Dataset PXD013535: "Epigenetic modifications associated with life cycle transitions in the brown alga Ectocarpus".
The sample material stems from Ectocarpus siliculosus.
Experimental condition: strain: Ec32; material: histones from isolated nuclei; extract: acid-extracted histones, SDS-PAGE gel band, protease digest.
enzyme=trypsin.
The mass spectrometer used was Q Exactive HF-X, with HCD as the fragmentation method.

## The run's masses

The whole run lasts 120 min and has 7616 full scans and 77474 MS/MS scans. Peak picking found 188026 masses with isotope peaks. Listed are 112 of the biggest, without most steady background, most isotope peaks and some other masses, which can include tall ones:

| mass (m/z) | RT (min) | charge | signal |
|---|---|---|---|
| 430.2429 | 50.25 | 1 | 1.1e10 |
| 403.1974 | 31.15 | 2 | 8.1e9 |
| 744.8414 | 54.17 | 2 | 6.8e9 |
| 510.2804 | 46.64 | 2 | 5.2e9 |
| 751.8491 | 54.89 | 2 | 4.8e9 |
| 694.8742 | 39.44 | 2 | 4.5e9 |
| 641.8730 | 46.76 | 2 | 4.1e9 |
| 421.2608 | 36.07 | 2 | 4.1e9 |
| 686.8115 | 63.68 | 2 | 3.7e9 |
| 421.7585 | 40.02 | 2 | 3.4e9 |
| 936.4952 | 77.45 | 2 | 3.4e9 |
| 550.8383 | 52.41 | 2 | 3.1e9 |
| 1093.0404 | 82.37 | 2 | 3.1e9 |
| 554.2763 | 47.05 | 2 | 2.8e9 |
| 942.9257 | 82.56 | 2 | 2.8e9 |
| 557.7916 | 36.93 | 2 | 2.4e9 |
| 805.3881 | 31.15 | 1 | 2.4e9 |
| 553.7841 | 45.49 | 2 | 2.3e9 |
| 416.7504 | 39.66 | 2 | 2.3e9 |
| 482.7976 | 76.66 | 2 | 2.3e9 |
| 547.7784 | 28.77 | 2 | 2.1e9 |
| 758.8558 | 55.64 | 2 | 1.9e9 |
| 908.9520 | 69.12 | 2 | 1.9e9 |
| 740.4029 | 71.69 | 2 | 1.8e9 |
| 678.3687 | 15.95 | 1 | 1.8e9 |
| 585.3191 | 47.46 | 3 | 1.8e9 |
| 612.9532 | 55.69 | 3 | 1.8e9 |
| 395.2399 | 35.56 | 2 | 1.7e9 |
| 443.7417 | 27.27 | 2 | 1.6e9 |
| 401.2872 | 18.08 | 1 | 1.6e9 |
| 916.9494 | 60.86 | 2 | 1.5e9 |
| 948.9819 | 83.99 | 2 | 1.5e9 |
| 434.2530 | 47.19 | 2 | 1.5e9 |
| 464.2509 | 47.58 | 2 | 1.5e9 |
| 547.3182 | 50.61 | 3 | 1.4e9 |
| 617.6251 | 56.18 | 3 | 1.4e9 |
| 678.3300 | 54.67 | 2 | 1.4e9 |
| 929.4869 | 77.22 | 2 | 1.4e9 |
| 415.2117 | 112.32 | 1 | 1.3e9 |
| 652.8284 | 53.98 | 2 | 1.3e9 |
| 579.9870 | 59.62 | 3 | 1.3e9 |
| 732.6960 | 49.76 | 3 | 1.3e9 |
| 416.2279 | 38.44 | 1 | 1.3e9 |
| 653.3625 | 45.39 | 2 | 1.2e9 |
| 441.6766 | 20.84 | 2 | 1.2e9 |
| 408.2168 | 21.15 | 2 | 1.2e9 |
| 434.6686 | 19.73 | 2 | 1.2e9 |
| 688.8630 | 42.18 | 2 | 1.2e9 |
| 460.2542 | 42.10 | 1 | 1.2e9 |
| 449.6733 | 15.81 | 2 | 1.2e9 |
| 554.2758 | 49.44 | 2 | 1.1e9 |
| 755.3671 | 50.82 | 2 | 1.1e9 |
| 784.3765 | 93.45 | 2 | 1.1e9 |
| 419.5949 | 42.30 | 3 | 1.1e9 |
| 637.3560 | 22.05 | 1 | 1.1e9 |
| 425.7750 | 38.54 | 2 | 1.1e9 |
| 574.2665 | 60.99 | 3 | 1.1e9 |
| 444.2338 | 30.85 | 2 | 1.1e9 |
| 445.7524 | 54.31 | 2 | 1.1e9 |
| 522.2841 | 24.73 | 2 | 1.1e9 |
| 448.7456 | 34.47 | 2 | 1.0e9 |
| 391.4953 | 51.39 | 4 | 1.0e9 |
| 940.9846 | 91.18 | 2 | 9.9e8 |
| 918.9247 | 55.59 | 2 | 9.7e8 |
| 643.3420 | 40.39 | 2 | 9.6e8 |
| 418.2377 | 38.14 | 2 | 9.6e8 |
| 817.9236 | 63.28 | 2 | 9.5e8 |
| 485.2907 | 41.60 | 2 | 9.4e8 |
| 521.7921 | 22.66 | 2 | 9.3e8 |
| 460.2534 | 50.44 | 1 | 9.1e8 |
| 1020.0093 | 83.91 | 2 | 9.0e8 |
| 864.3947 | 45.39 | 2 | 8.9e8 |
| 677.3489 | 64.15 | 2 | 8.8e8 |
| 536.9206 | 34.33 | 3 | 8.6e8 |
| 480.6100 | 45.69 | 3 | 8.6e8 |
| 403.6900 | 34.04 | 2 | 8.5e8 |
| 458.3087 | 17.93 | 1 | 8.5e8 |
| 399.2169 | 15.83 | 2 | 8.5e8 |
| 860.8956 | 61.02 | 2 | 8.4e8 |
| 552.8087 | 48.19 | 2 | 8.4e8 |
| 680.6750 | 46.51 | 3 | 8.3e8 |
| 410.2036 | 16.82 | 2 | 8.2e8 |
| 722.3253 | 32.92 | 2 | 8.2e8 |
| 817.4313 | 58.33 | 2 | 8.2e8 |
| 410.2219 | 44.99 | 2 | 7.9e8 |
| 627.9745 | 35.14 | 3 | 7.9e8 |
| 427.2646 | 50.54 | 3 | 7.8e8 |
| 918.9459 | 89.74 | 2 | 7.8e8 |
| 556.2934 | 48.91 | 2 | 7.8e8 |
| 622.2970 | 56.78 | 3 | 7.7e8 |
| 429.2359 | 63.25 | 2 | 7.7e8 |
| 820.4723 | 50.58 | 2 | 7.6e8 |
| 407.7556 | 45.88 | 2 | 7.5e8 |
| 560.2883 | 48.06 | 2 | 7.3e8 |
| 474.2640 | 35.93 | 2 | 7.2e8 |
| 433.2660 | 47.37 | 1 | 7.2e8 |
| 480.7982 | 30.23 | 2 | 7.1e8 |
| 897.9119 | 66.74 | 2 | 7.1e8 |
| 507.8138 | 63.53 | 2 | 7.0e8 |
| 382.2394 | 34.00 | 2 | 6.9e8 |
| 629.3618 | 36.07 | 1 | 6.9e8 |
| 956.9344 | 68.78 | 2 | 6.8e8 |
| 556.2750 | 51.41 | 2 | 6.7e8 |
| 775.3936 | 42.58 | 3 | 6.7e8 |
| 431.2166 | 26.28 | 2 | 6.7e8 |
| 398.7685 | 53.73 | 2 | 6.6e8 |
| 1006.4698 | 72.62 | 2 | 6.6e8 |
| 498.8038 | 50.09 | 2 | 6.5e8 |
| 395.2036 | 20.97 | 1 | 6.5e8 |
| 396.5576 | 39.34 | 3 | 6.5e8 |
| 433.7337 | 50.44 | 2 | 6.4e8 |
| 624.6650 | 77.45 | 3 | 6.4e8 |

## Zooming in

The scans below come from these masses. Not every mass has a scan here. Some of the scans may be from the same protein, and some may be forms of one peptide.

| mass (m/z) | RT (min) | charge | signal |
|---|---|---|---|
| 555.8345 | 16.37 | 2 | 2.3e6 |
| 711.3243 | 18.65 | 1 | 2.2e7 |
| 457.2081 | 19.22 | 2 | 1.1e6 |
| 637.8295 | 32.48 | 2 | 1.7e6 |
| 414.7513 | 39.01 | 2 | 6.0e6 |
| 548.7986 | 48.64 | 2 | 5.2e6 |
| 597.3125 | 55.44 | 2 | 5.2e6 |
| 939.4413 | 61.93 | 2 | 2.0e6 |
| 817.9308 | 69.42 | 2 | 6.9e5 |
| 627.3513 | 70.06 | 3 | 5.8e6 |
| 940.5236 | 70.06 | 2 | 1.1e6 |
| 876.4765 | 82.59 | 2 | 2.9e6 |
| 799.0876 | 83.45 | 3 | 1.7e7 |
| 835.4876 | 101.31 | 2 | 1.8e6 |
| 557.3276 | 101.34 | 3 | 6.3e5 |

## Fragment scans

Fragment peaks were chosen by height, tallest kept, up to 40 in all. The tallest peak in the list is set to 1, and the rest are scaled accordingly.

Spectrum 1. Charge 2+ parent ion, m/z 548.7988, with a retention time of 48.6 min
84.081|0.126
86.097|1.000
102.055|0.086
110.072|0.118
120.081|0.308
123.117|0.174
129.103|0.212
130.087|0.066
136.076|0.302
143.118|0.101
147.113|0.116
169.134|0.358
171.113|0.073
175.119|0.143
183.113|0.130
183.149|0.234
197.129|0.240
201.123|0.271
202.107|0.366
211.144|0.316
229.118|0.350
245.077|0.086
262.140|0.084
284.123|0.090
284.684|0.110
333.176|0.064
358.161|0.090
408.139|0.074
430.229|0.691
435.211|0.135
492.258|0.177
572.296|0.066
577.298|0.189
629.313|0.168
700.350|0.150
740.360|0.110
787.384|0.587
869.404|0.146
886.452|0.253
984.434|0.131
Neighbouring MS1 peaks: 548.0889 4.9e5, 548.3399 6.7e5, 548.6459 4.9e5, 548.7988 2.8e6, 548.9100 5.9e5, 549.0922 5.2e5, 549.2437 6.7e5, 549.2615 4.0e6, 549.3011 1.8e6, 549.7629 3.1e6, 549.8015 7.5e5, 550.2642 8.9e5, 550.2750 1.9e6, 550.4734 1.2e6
Best candidate: LPVSAGPNWR [99%]
Source protein: Condensation domain-containing protein (Esi_0008_0226, D7G762)
Fragment annotation:
175.119	y1+
572.296	y4+
629.313	y5+
700.350	y6+
787.384	y7+
886.452	y8+
492.258	y9++
211.144	b2+
435.211	y8-NH3++
183.149	a2+
86.097	Imm-L/I
Probably mixed in: LDEYFPADK/2 at m/z 549.26, with y1+ 147.113, b2+ 229.118, y2+ 262.140, y3+ 333.176, b3+ 358.161, y4+ 430.229, y5+ 577.298, y6+ 740.360, y7+ 869.404, y8+ 984.434

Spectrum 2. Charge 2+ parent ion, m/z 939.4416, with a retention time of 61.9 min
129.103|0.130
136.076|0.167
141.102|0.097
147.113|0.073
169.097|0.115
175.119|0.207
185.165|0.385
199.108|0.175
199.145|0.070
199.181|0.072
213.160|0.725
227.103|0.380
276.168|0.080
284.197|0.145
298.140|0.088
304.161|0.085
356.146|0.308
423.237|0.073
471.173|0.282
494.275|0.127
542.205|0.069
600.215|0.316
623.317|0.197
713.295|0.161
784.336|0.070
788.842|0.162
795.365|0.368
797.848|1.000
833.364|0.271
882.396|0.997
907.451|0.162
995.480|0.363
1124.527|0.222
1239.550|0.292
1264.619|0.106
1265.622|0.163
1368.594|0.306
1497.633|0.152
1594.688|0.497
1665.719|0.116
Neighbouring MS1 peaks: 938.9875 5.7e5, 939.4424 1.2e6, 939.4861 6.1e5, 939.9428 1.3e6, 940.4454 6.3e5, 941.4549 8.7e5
Best candidate: VLAPEEDEISGDEAFTR [99%]
Source protein: Condensation domain-containing protein (Esi_0008_0226, D7G762)
Fragment annotation:
175.119	y1+
276.168	y2+
423.237	y3+
494.275	y4+
623.317	y5+
795.365	y7+
882.396	y8+
995.480	y9+
1124.527	y10+
1239.550	y11+
1368.594	y12+
1497.633	y13+
1594.688	y14+
797.848	y14++
1665.719	y15+
833.364	y15++
213.160	b2+
284.197	b3+
788.842	y14-H2O++
185.165	a2+
141.102	int AP-CO
169.097	int AP
199.108	int PE-CO
227.103	int PE
298.140	int APE
356.146	int PEE
471.173	int PEED
600.215	int PEEDE
713.295	int PEEDEI

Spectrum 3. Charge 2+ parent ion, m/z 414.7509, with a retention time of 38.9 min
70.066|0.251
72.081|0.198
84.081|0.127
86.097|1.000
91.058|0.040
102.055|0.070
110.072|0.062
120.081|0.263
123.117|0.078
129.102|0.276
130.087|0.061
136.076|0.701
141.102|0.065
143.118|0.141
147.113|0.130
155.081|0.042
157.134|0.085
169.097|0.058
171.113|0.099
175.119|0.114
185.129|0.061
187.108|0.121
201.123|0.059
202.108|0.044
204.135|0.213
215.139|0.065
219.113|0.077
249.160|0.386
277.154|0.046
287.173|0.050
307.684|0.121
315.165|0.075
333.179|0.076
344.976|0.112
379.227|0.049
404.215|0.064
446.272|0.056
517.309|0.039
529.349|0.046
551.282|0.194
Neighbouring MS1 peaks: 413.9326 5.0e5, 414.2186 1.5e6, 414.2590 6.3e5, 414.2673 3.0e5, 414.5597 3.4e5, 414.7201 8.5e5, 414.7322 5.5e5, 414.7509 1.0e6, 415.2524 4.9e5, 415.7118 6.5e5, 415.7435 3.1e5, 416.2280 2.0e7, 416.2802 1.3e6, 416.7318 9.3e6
Best candidate: GIEAVLAR [30%] or ITPAALSR [20%] or other [50%]
Source protein: Condensation domain-containing protein (Esi_0008_0226, D7G762), if the peptide is right
Fragment annotation for the leading candidate:
175.119	y1+
529.349	y5+
171.113	b2+
143.118	a2+
72.081	Imm-V
86.097	Imm-L/I
102.055	Imm-E

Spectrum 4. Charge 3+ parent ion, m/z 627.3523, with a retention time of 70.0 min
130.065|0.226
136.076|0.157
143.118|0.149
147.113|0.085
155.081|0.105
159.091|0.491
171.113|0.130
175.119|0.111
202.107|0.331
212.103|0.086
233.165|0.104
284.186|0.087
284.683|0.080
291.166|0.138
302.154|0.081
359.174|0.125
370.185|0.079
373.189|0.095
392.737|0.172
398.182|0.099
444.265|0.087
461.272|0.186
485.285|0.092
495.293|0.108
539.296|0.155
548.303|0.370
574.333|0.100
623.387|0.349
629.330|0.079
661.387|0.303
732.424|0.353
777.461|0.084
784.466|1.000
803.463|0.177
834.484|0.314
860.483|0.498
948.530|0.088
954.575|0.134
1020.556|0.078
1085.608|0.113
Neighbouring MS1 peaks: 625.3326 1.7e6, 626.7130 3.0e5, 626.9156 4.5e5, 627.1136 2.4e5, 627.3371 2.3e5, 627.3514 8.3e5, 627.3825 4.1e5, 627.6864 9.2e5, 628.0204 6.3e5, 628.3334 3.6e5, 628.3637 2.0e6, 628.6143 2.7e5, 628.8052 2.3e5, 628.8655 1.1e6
Best candidate: KPGAVGLPGGWGAALSGLGSK [99%]
Source protein: Coenzyme Q-binding protein COQ10 START domain-containing protein (Esi_0078_0002, D8LT21)
Fragment annotation:
147.113	y1+
291.166	y3+
461.272	y5+
548.303	y6+
661.387	y7+
732.424	y8+
803.463	y9+
860.483	y10+
629.330	y14++
623.387	b7+
777.461	b9+
834.484	b10+
1020.556	b11+
539.296	b12++
143.118	int AV-CO
155.081	int PG
171.113	int AV
212.103	int PGG
398.182	int PGGW
495.293	int PGAVGL
159.091	Imm-W

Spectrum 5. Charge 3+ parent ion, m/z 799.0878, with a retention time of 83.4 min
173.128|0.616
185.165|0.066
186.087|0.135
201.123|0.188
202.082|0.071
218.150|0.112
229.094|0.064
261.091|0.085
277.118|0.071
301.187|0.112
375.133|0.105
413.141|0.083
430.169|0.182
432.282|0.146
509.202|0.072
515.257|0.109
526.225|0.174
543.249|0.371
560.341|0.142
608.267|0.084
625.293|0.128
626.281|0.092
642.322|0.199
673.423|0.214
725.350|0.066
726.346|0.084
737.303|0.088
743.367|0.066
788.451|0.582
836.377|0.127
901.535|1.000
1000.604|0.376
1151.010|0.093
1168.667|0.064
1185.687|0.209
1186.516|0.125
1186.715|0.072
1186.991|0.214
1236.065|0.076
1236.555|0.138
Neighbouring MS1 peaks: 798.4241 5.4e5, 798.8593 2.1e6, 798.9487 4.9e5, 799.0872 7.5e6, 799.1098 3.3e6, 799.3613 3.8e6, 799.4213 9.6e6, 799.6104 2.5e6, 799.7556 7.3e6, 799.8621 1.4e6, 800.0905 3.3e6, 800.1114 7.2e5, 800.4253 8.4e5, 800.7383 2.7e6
Best candidate: unidentified

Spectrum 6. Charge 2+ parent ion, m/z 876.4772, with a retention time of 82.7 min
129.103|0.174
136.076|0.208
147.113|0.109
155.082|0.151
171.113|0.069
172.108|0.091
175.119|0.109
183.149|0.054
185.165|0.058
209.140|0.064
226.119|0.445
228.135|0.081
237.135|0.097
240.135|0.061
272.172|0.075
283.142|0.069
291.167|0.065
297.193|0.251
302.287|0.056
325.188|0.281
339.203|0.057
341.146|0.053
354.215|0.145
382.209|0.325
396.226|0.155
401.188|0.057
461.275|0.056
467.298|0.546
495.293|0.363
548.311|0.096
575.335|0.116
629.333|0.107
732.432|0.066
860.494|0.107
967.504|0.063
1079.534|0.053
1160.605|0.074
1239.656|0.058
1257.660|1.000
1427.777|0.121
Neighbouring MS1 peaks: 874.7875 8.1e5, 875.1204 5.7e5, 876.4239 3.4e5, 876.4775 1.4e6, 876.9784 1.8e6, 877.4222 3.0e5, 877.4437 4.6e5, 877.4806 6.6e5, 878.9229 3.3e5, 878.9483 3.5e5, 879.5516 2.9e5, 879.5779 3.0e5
Relative to scan 4, this peptide measures about 128.10 Da lighter. Recurring here: that scan's y1+, y3+, y5+, y6+, y8+, y10+ and y14++. Moved by the same mass: scan 4's b7+ to 495.293 (b6+ here).
Best candidate: PGAVGLPGGWGAALSGLGSK [99%]
Source protein: Coenzyme Q-binding protein COQ10 START domain-containing protein (Esi_0078_0002, D8LT21)
Fragment annotation:
147.113	y1+
291.167	y3+
461.275	y5+
548.311	y6+
732.432	y8+
860.494	y10+
1160.605	y13+
1257.660	y14+
629.333	y14++
1427.777	y16+
155.082	b2+
226.119	b3+
325.188	b4+
382.209	b5+
495.293	b6+
129.103	y1-H2O+
1239.656	y14-H2O+
297.193	a4+
354.215	a5+
467.298	a6+
171.113	int AV
228.135	int GAV

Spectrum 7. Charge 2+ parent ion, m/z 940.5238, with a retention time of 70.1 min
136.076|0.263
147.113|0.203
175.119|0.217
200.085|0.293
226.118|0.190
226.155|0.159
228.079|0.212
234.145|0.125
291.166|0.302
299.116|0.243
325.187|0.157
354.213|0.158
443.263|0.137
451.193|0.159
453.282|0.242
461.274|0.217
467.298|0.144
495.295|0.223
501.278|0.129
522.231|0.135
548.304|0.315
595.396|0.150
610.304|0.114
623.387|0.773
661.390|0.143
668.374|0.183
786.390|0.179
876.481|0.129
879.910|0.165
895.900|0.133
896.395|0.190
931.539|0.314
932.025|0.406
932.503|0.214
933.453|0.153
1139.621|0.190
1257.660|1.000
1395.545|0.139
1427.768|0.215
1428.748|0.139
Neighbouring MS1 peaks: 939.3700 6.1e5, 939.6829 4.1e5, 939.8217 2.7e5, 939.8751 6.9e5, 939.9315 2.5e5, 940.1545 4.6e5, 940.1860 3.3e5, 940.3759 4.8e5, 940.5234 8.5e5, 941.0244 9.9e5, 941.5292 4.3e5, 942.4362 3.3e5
Same neutral mass as scan 4, in a different charge state and at about the same time. Shared peaks include that scan's b7+, y1+, y3+, y5+, y6+ and y7+.
Best candidate: KPGAVGLPGGWGAALSGLGSK [99%]
Source protein: Coenzyme Q-binding protein COQ10 START domain-containing protein (Esi_0078_0002, D8LT21)
Fragment annotation:
147.113	y1+
234.145	y2+
291.166	y3+
461.274	y5+
548.304	y6+
661.390	y7+
1257.660	y14+
1427.768	y16+
876.481	y20++
226.155	b2+
354.213	b4+
453.282	b5+
623.387	b7+
443.263	y5-H2O+
595.396	a7+
226.118	int PGA
325.187	int PGAV
495.295	int PGAVGL

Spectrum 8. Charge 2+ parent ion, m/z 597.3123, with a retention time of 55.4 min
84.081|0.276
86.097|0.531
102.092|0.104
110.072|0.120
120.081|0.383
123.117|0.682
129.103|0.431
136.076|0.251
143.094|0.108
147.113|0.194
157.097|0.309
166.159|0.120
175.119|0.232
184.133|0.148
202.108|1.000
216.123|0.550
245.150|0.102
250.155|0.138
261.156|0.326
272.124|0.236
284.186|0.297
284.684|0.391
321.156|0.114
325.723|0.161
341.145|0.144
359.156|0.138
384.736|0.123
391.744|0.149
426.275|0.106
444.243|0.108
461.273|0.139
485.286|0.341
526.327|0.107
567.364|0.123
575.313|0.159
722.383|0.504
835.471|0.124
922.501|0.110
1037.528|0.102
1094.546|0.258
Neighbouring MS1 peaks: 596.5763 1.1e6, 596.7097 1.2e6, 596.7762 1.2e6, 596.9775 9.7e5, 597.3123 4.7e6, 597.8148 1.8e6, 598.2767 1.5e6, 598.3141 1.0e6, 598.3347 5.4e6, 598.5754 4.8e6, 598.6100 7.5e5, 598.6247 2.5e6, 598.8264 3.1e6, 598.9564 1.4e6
Best candidate: VGDSIFNSINK [99%]
Source protein: Ubiquinol cytochrome c reductase subunit QCR9 (QCR, D7FTT2)
Fragment annotation:
147.113	y1+
261.156	y2+
461.273	y4+
575.313	y5+
722.383	y6+
835.471	y7+
922.501	y8+
1037.528	y9+
1094.546	y10+
157.097	b2+
272.124	b3+
359.156	b4+
444.243	y4-NH3+
341.145	b4-H2O+
129.103	a2+
84.081	Imm-K-NH3
86.097	Imm-L/I
120.081	Imm-F

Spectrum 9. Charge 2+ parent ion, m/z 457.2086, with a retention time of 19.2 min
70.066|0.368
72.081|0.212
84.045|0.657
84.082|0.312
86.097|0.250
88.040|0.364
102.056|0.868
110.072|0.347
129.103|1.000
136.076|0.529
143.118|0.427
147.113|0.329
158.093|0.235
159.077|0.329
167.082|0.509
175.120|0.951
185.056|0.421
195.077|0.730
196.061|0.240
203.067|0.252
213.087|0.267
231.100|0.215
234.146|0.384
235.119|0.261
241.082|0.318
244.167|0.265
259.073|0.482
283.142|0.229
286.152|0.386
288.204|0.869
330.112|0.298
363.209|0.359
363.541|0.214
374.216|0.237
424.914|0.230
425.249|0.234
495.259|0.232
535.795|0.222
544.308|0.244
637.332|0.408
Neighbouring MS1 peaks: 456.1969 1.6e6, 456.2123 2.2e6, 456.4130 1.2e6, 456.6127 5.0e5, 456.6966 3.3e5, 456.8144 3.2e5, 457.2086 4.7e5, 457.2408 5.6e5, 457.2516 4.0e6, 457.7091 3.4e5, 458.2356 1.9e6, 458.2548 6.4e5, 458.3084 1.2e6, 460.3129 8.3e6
Best candidate: EM[Oxidation]AAYNAK [90%]
Source protein: ATHMG (ARABIDOPSIS THALIANA HIGH MOBILITY GROUP) transcription factor (Esi_0159_0039, D7FLE3)
Fragment annotation:
147.113	y1+
495.259	y4+
637.332	y6+
129.103	y1-H2O+
213.087	b2-CH4SO+
259.073	b2-H2O+
330.112	b3-H2O+
102.056	a1+
84.045	Imm-E-H2O
84.082	Imm-K-NH3
136.076	Imm-Y

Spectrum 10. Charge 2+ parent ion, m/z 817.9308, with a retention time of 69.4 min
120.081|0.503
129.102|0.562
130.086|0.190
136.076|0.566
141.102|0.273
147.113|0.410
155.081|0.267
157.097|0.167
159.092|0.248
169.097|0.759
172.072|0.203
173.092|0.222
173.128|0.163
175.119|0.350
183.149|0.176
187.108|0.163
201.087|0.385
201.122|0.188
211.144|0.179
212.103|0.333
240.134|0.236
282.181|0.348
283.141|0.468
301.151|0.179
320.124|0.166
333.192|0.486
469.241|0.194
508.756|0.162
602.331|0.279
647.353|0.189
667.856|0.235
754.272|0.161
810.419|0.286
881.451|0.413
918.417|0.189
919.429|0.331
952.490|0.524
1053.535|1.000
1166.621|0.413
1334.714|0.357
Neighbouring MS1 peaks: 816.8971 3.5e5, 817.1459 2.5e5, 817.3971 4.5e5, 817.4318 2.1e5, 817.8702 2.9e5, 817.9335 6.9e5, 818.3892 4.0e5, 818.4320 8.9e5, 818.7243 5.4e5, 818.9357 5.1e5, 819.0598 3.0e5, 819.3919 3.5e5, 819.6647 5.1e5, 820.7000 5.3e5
Best candidate: VSNPALTAAYNTVWK [99%]
Source protein: Ubiquinol cytochrome c reductase subunit QCR9 (QCR, D7FTT2)
Fragment annotation:
147.113	y1+
333.192	y2+
647.353	y5+
810.419	y6+
881.451	y7+
952.490	y8+
1053.535	y9+
1166.621	y10+
1334.714	y12+
667.856	y12++
187.108	b2+
301.151	b3+
469.241	b5+
129.102	y1-H2O+
130.086	y1-NH3+
169.097	b2-H2O+
283.141	b3-H2O+
155.081	int TA-H2O
173.092	int TA
173.128	int TV-CO
201.122	int TV
212.103	int NP
282.181	int PAL
136.076	Imm-Y
159.092	Imm-W

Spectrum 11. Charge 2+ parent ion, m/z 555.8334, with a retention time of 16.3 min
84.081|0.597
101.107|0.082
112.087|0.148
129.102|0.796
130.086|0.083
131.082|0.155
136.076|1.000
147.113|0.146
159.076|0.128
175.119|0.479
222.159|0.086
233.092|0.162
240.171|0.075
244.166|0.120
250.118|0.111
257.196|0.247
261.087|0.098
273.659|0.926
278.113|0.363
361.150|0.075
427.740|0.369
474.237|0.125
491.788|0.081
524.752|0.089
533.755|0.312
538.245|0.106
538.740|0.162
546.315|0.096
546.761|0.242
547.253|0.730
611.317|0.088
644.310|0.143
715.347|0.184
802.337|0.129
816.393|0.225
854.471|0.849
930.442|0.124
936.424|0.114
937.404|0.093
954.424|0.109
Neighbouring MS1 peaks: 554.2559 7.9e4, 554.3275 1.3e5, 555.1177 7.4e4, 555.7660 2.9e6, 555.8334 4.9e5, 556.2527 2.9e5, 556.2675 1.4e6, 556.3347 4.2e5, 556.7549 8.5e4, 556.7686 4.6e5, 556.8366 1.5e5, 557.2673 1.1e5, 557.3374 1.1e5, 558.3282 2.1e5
Best candidate: no peptide assigned

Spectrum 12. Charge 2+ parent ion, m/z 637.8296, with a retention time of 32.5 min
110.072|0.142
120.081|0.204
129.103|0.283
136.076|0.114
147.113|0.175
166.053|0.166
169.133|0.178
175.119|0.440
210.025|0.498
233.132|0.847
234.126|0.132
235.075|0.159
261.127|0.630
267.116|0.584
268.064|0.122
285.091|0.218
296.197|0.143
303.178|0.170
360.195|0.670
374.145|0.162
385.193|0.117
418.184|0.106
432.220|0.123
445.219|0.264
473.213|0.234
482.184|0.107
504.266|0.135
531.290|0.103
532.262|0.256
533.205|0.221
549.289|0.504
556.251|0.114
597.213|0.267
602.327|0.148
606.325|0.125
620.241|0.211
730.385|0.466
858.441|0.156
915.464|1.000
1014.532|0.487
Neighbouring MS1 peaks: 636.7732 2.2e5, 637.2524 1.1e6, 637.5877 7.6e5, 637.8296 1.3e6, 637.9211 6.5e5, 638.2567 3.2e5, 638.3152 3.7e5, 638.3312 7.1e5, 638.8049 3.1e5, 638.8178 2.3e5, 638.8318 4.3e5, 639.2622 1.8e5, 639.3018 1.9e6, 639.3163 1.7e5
Best candidate: M[Oxidation]LVGQGAAVEQR [99%]
Source protein: Uncharacterized protein (Esi_0183_0067, D7FP01)
Fragment annotation:
175.119	y1+
303.178	y2+
432.220	y3+
531.290	y4+
602.327	y5+
730.385	y7+
858.441	y8+
915.464	y9+
1014.532	y10+
261.127	b2+
360.195	b3+
296.197	b3-CH4SO+
233.132	a2+

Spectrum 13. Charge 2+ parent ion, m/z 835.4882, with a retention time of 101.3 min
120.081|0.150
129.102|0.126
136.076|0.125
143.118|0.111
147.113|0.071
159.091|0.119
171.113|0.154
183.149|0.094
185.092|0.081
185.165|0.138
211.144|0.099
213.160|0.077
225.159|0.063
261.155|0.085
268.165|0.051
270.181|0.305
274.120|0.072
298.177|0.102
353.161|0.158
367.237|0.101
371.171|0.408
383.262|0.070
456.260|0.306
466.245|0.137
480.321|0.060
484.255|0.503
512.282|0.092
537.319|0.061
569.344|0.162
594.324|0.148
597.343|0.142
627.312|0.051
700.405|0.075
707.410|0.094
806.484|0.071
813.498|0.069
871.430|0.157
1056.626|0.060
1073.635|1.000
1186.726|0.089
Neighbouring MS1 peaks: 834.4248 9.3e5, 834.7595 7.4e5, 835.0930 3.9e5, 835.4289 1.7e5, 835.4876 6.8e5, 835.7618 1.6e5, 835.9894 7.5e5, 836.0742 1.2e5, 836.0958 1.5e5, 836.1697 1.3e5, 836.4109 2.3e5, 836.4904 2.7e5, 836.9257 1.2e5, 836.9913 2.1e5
Best candidate: IPSWIPGIVIGYLNK [99%]
Source protein: Coenzyme Q-binding protein COQ10 START domain-containing protein (Esi_0078_0002, D8LT21)
Fragment annotation:
147.113	y1+
261.155	y2+
594.324	y5+
707.410	y6+
806.484	y7+
1073.635	y10+
537.319	y10++
1186.726	y11+
211.144	b2+
298.177	b3+
484.255	b4+
597.343	b5+
129.102	y1-H2O+
466.245	b4-H2O+
183.149	a2+
270.181	a3+
456.260	a4+
569.344	a5+
143.118	int GI-CO
171.113	int GI
185.092	int PS
185.165	int IV-CO
213.160	int IV
268.165	int IPG
274.120	int SW
353.161	int PSW-H2O
367.237	int PGIV
371.171	int PSW
480.321	int PGIVI
136.076	Imm-Y
159.091	Imm-W

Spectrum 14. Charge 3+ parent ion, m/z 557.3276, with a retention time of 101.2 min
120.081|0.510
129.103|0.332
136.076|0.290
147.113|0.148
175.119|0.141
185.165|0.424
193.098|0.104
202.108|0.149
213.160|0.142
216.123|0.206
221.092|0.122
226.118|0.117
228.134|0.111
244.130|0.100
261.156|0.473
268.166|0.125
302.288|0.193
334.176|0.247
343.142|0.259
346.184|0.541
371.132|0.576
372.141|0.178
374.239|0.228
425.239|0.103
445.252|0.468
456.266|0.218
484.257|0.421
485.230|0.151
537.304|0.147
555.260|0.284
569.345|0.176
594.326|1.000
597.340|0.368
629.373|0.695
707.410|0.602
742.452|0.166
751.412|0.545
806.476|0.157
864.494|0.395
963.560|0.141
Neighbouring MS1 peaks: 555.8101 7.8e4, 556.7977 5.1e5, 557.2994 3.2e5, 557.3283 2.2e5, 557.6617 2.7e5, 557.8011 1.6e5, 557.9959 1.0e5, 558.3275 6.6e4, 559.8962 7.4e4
The same neutral mass as scan 13, at another charge and at about the same time. Shared peaks include that scan's b4+, b5+, y1+, y2+, y5+, y6+ and y7+.
Best candidate: IPSWIPGIVIGYLNK [99%]
Source protein: Coenzyme Q-binding protein COQ10 START domain-containing protein (Esi_0078_0002, D8LT21)
Fragment annotation:
147.113	y1+
261.156	y2+
374.239	y3+
537.304	y4+
594.326	y5+
707.410	y6+
806.476	y7+
484.257	b4+
597.340	b5+
751.412	b7+
864.494	b8+
963.560	b9+
129.103	y1-H2O+
244.130	y2-NH3+
569.345	a5+
185.165	int IV-CO
193.098	int GY-CO
213.160	int IV
221.092	int GY
228.134	int LN
268.166	int IPG
334.176	int IGY
136.076	Imm-Y

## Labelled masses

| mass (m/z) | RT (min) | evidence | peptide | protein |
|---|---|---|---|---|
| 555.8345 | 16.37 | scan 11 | not assigned | - |
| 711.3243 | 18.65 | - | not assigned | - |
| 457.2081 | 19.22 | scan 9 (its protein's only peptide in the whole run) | EM[Oxidation]AAYNAK | ATHMG (ARABIDOPSIS THALIANA HIGH MOBILITY GROUP) transcription factor (D7FLE3) (rests on one peptide) |
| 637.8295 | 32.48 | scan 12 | M[Oxidation]LVGQGAAVEQR | Uncharacterized protein (D7FP01) |
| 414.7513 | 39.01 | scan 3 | GIEAVLAR (only a guess) | Condensation domain-containing protein (D7G762), if the peptide is right |
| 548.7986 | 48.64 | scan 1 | LPVSAGPNWR | Condensation domain-containing protein (D7G762) |
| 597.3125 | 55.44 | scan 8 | VGDSIFNSINK | QCR |
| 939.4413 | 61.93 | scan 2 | VLAPEEDEISGDEAFTR | Condensation domain-containing protein (D7G762) |
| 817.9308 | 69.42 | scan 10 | VSNPALTAAYNTVWK | QCR |
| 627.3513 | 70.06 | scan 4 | KPGAVGLPGGWGAALSGLGSK | Coenzyme Q-binding protein COQ10 START domain-containing protein (D8LT21) |
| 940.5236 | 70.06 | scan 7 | KPGAVGLPGGWGAALSGLGSK | Coenzyme Q-binding protein COQ10 START domain-containing protein (D8LT21) |
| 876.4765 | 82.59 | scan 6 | PGAVGLPGGWGAALSGLGSK | Coenzyme Q-binding protein COQ10 START domain-containing protein (D8LT21) |
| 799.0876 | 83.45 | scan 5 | not assigned | - |
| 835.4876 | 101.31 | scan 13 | IPSWIPGIVIGYLNK | Coenzyme Q-binding protein COQ10 START domain-containing protein (D8LT21) |
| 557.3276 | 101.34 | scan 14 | IPSWIPGIVIGYLNK | Coenzyme Q-binding protein COQ10 START domain-containing protein (D8LT21) |

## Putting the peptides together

- Scans 1 and 2: 2 peptides of Condensation domain-containing protein (Esi_0008_0226, D7G762). These scans cover residues 138-154 and 169-178 of its 559 residues. Scan 3 may belong here too.
- Scans 4, 6, 7, 13 and 14: 3 peptides of Coenzyme Q-binding protein COQ10 START domain-containing protein (Esi_0078_0002, D8LT21). These scans cover residues 217-231 and 263-283 of its 332 residues.
- Scans 8 and 10: 2 peptides of Ubiquinol cytochrome c reductase subunit QCR9 (QCR, D7FTT2). These scans cover residues 46-60 and 83-93 of its 120 residues.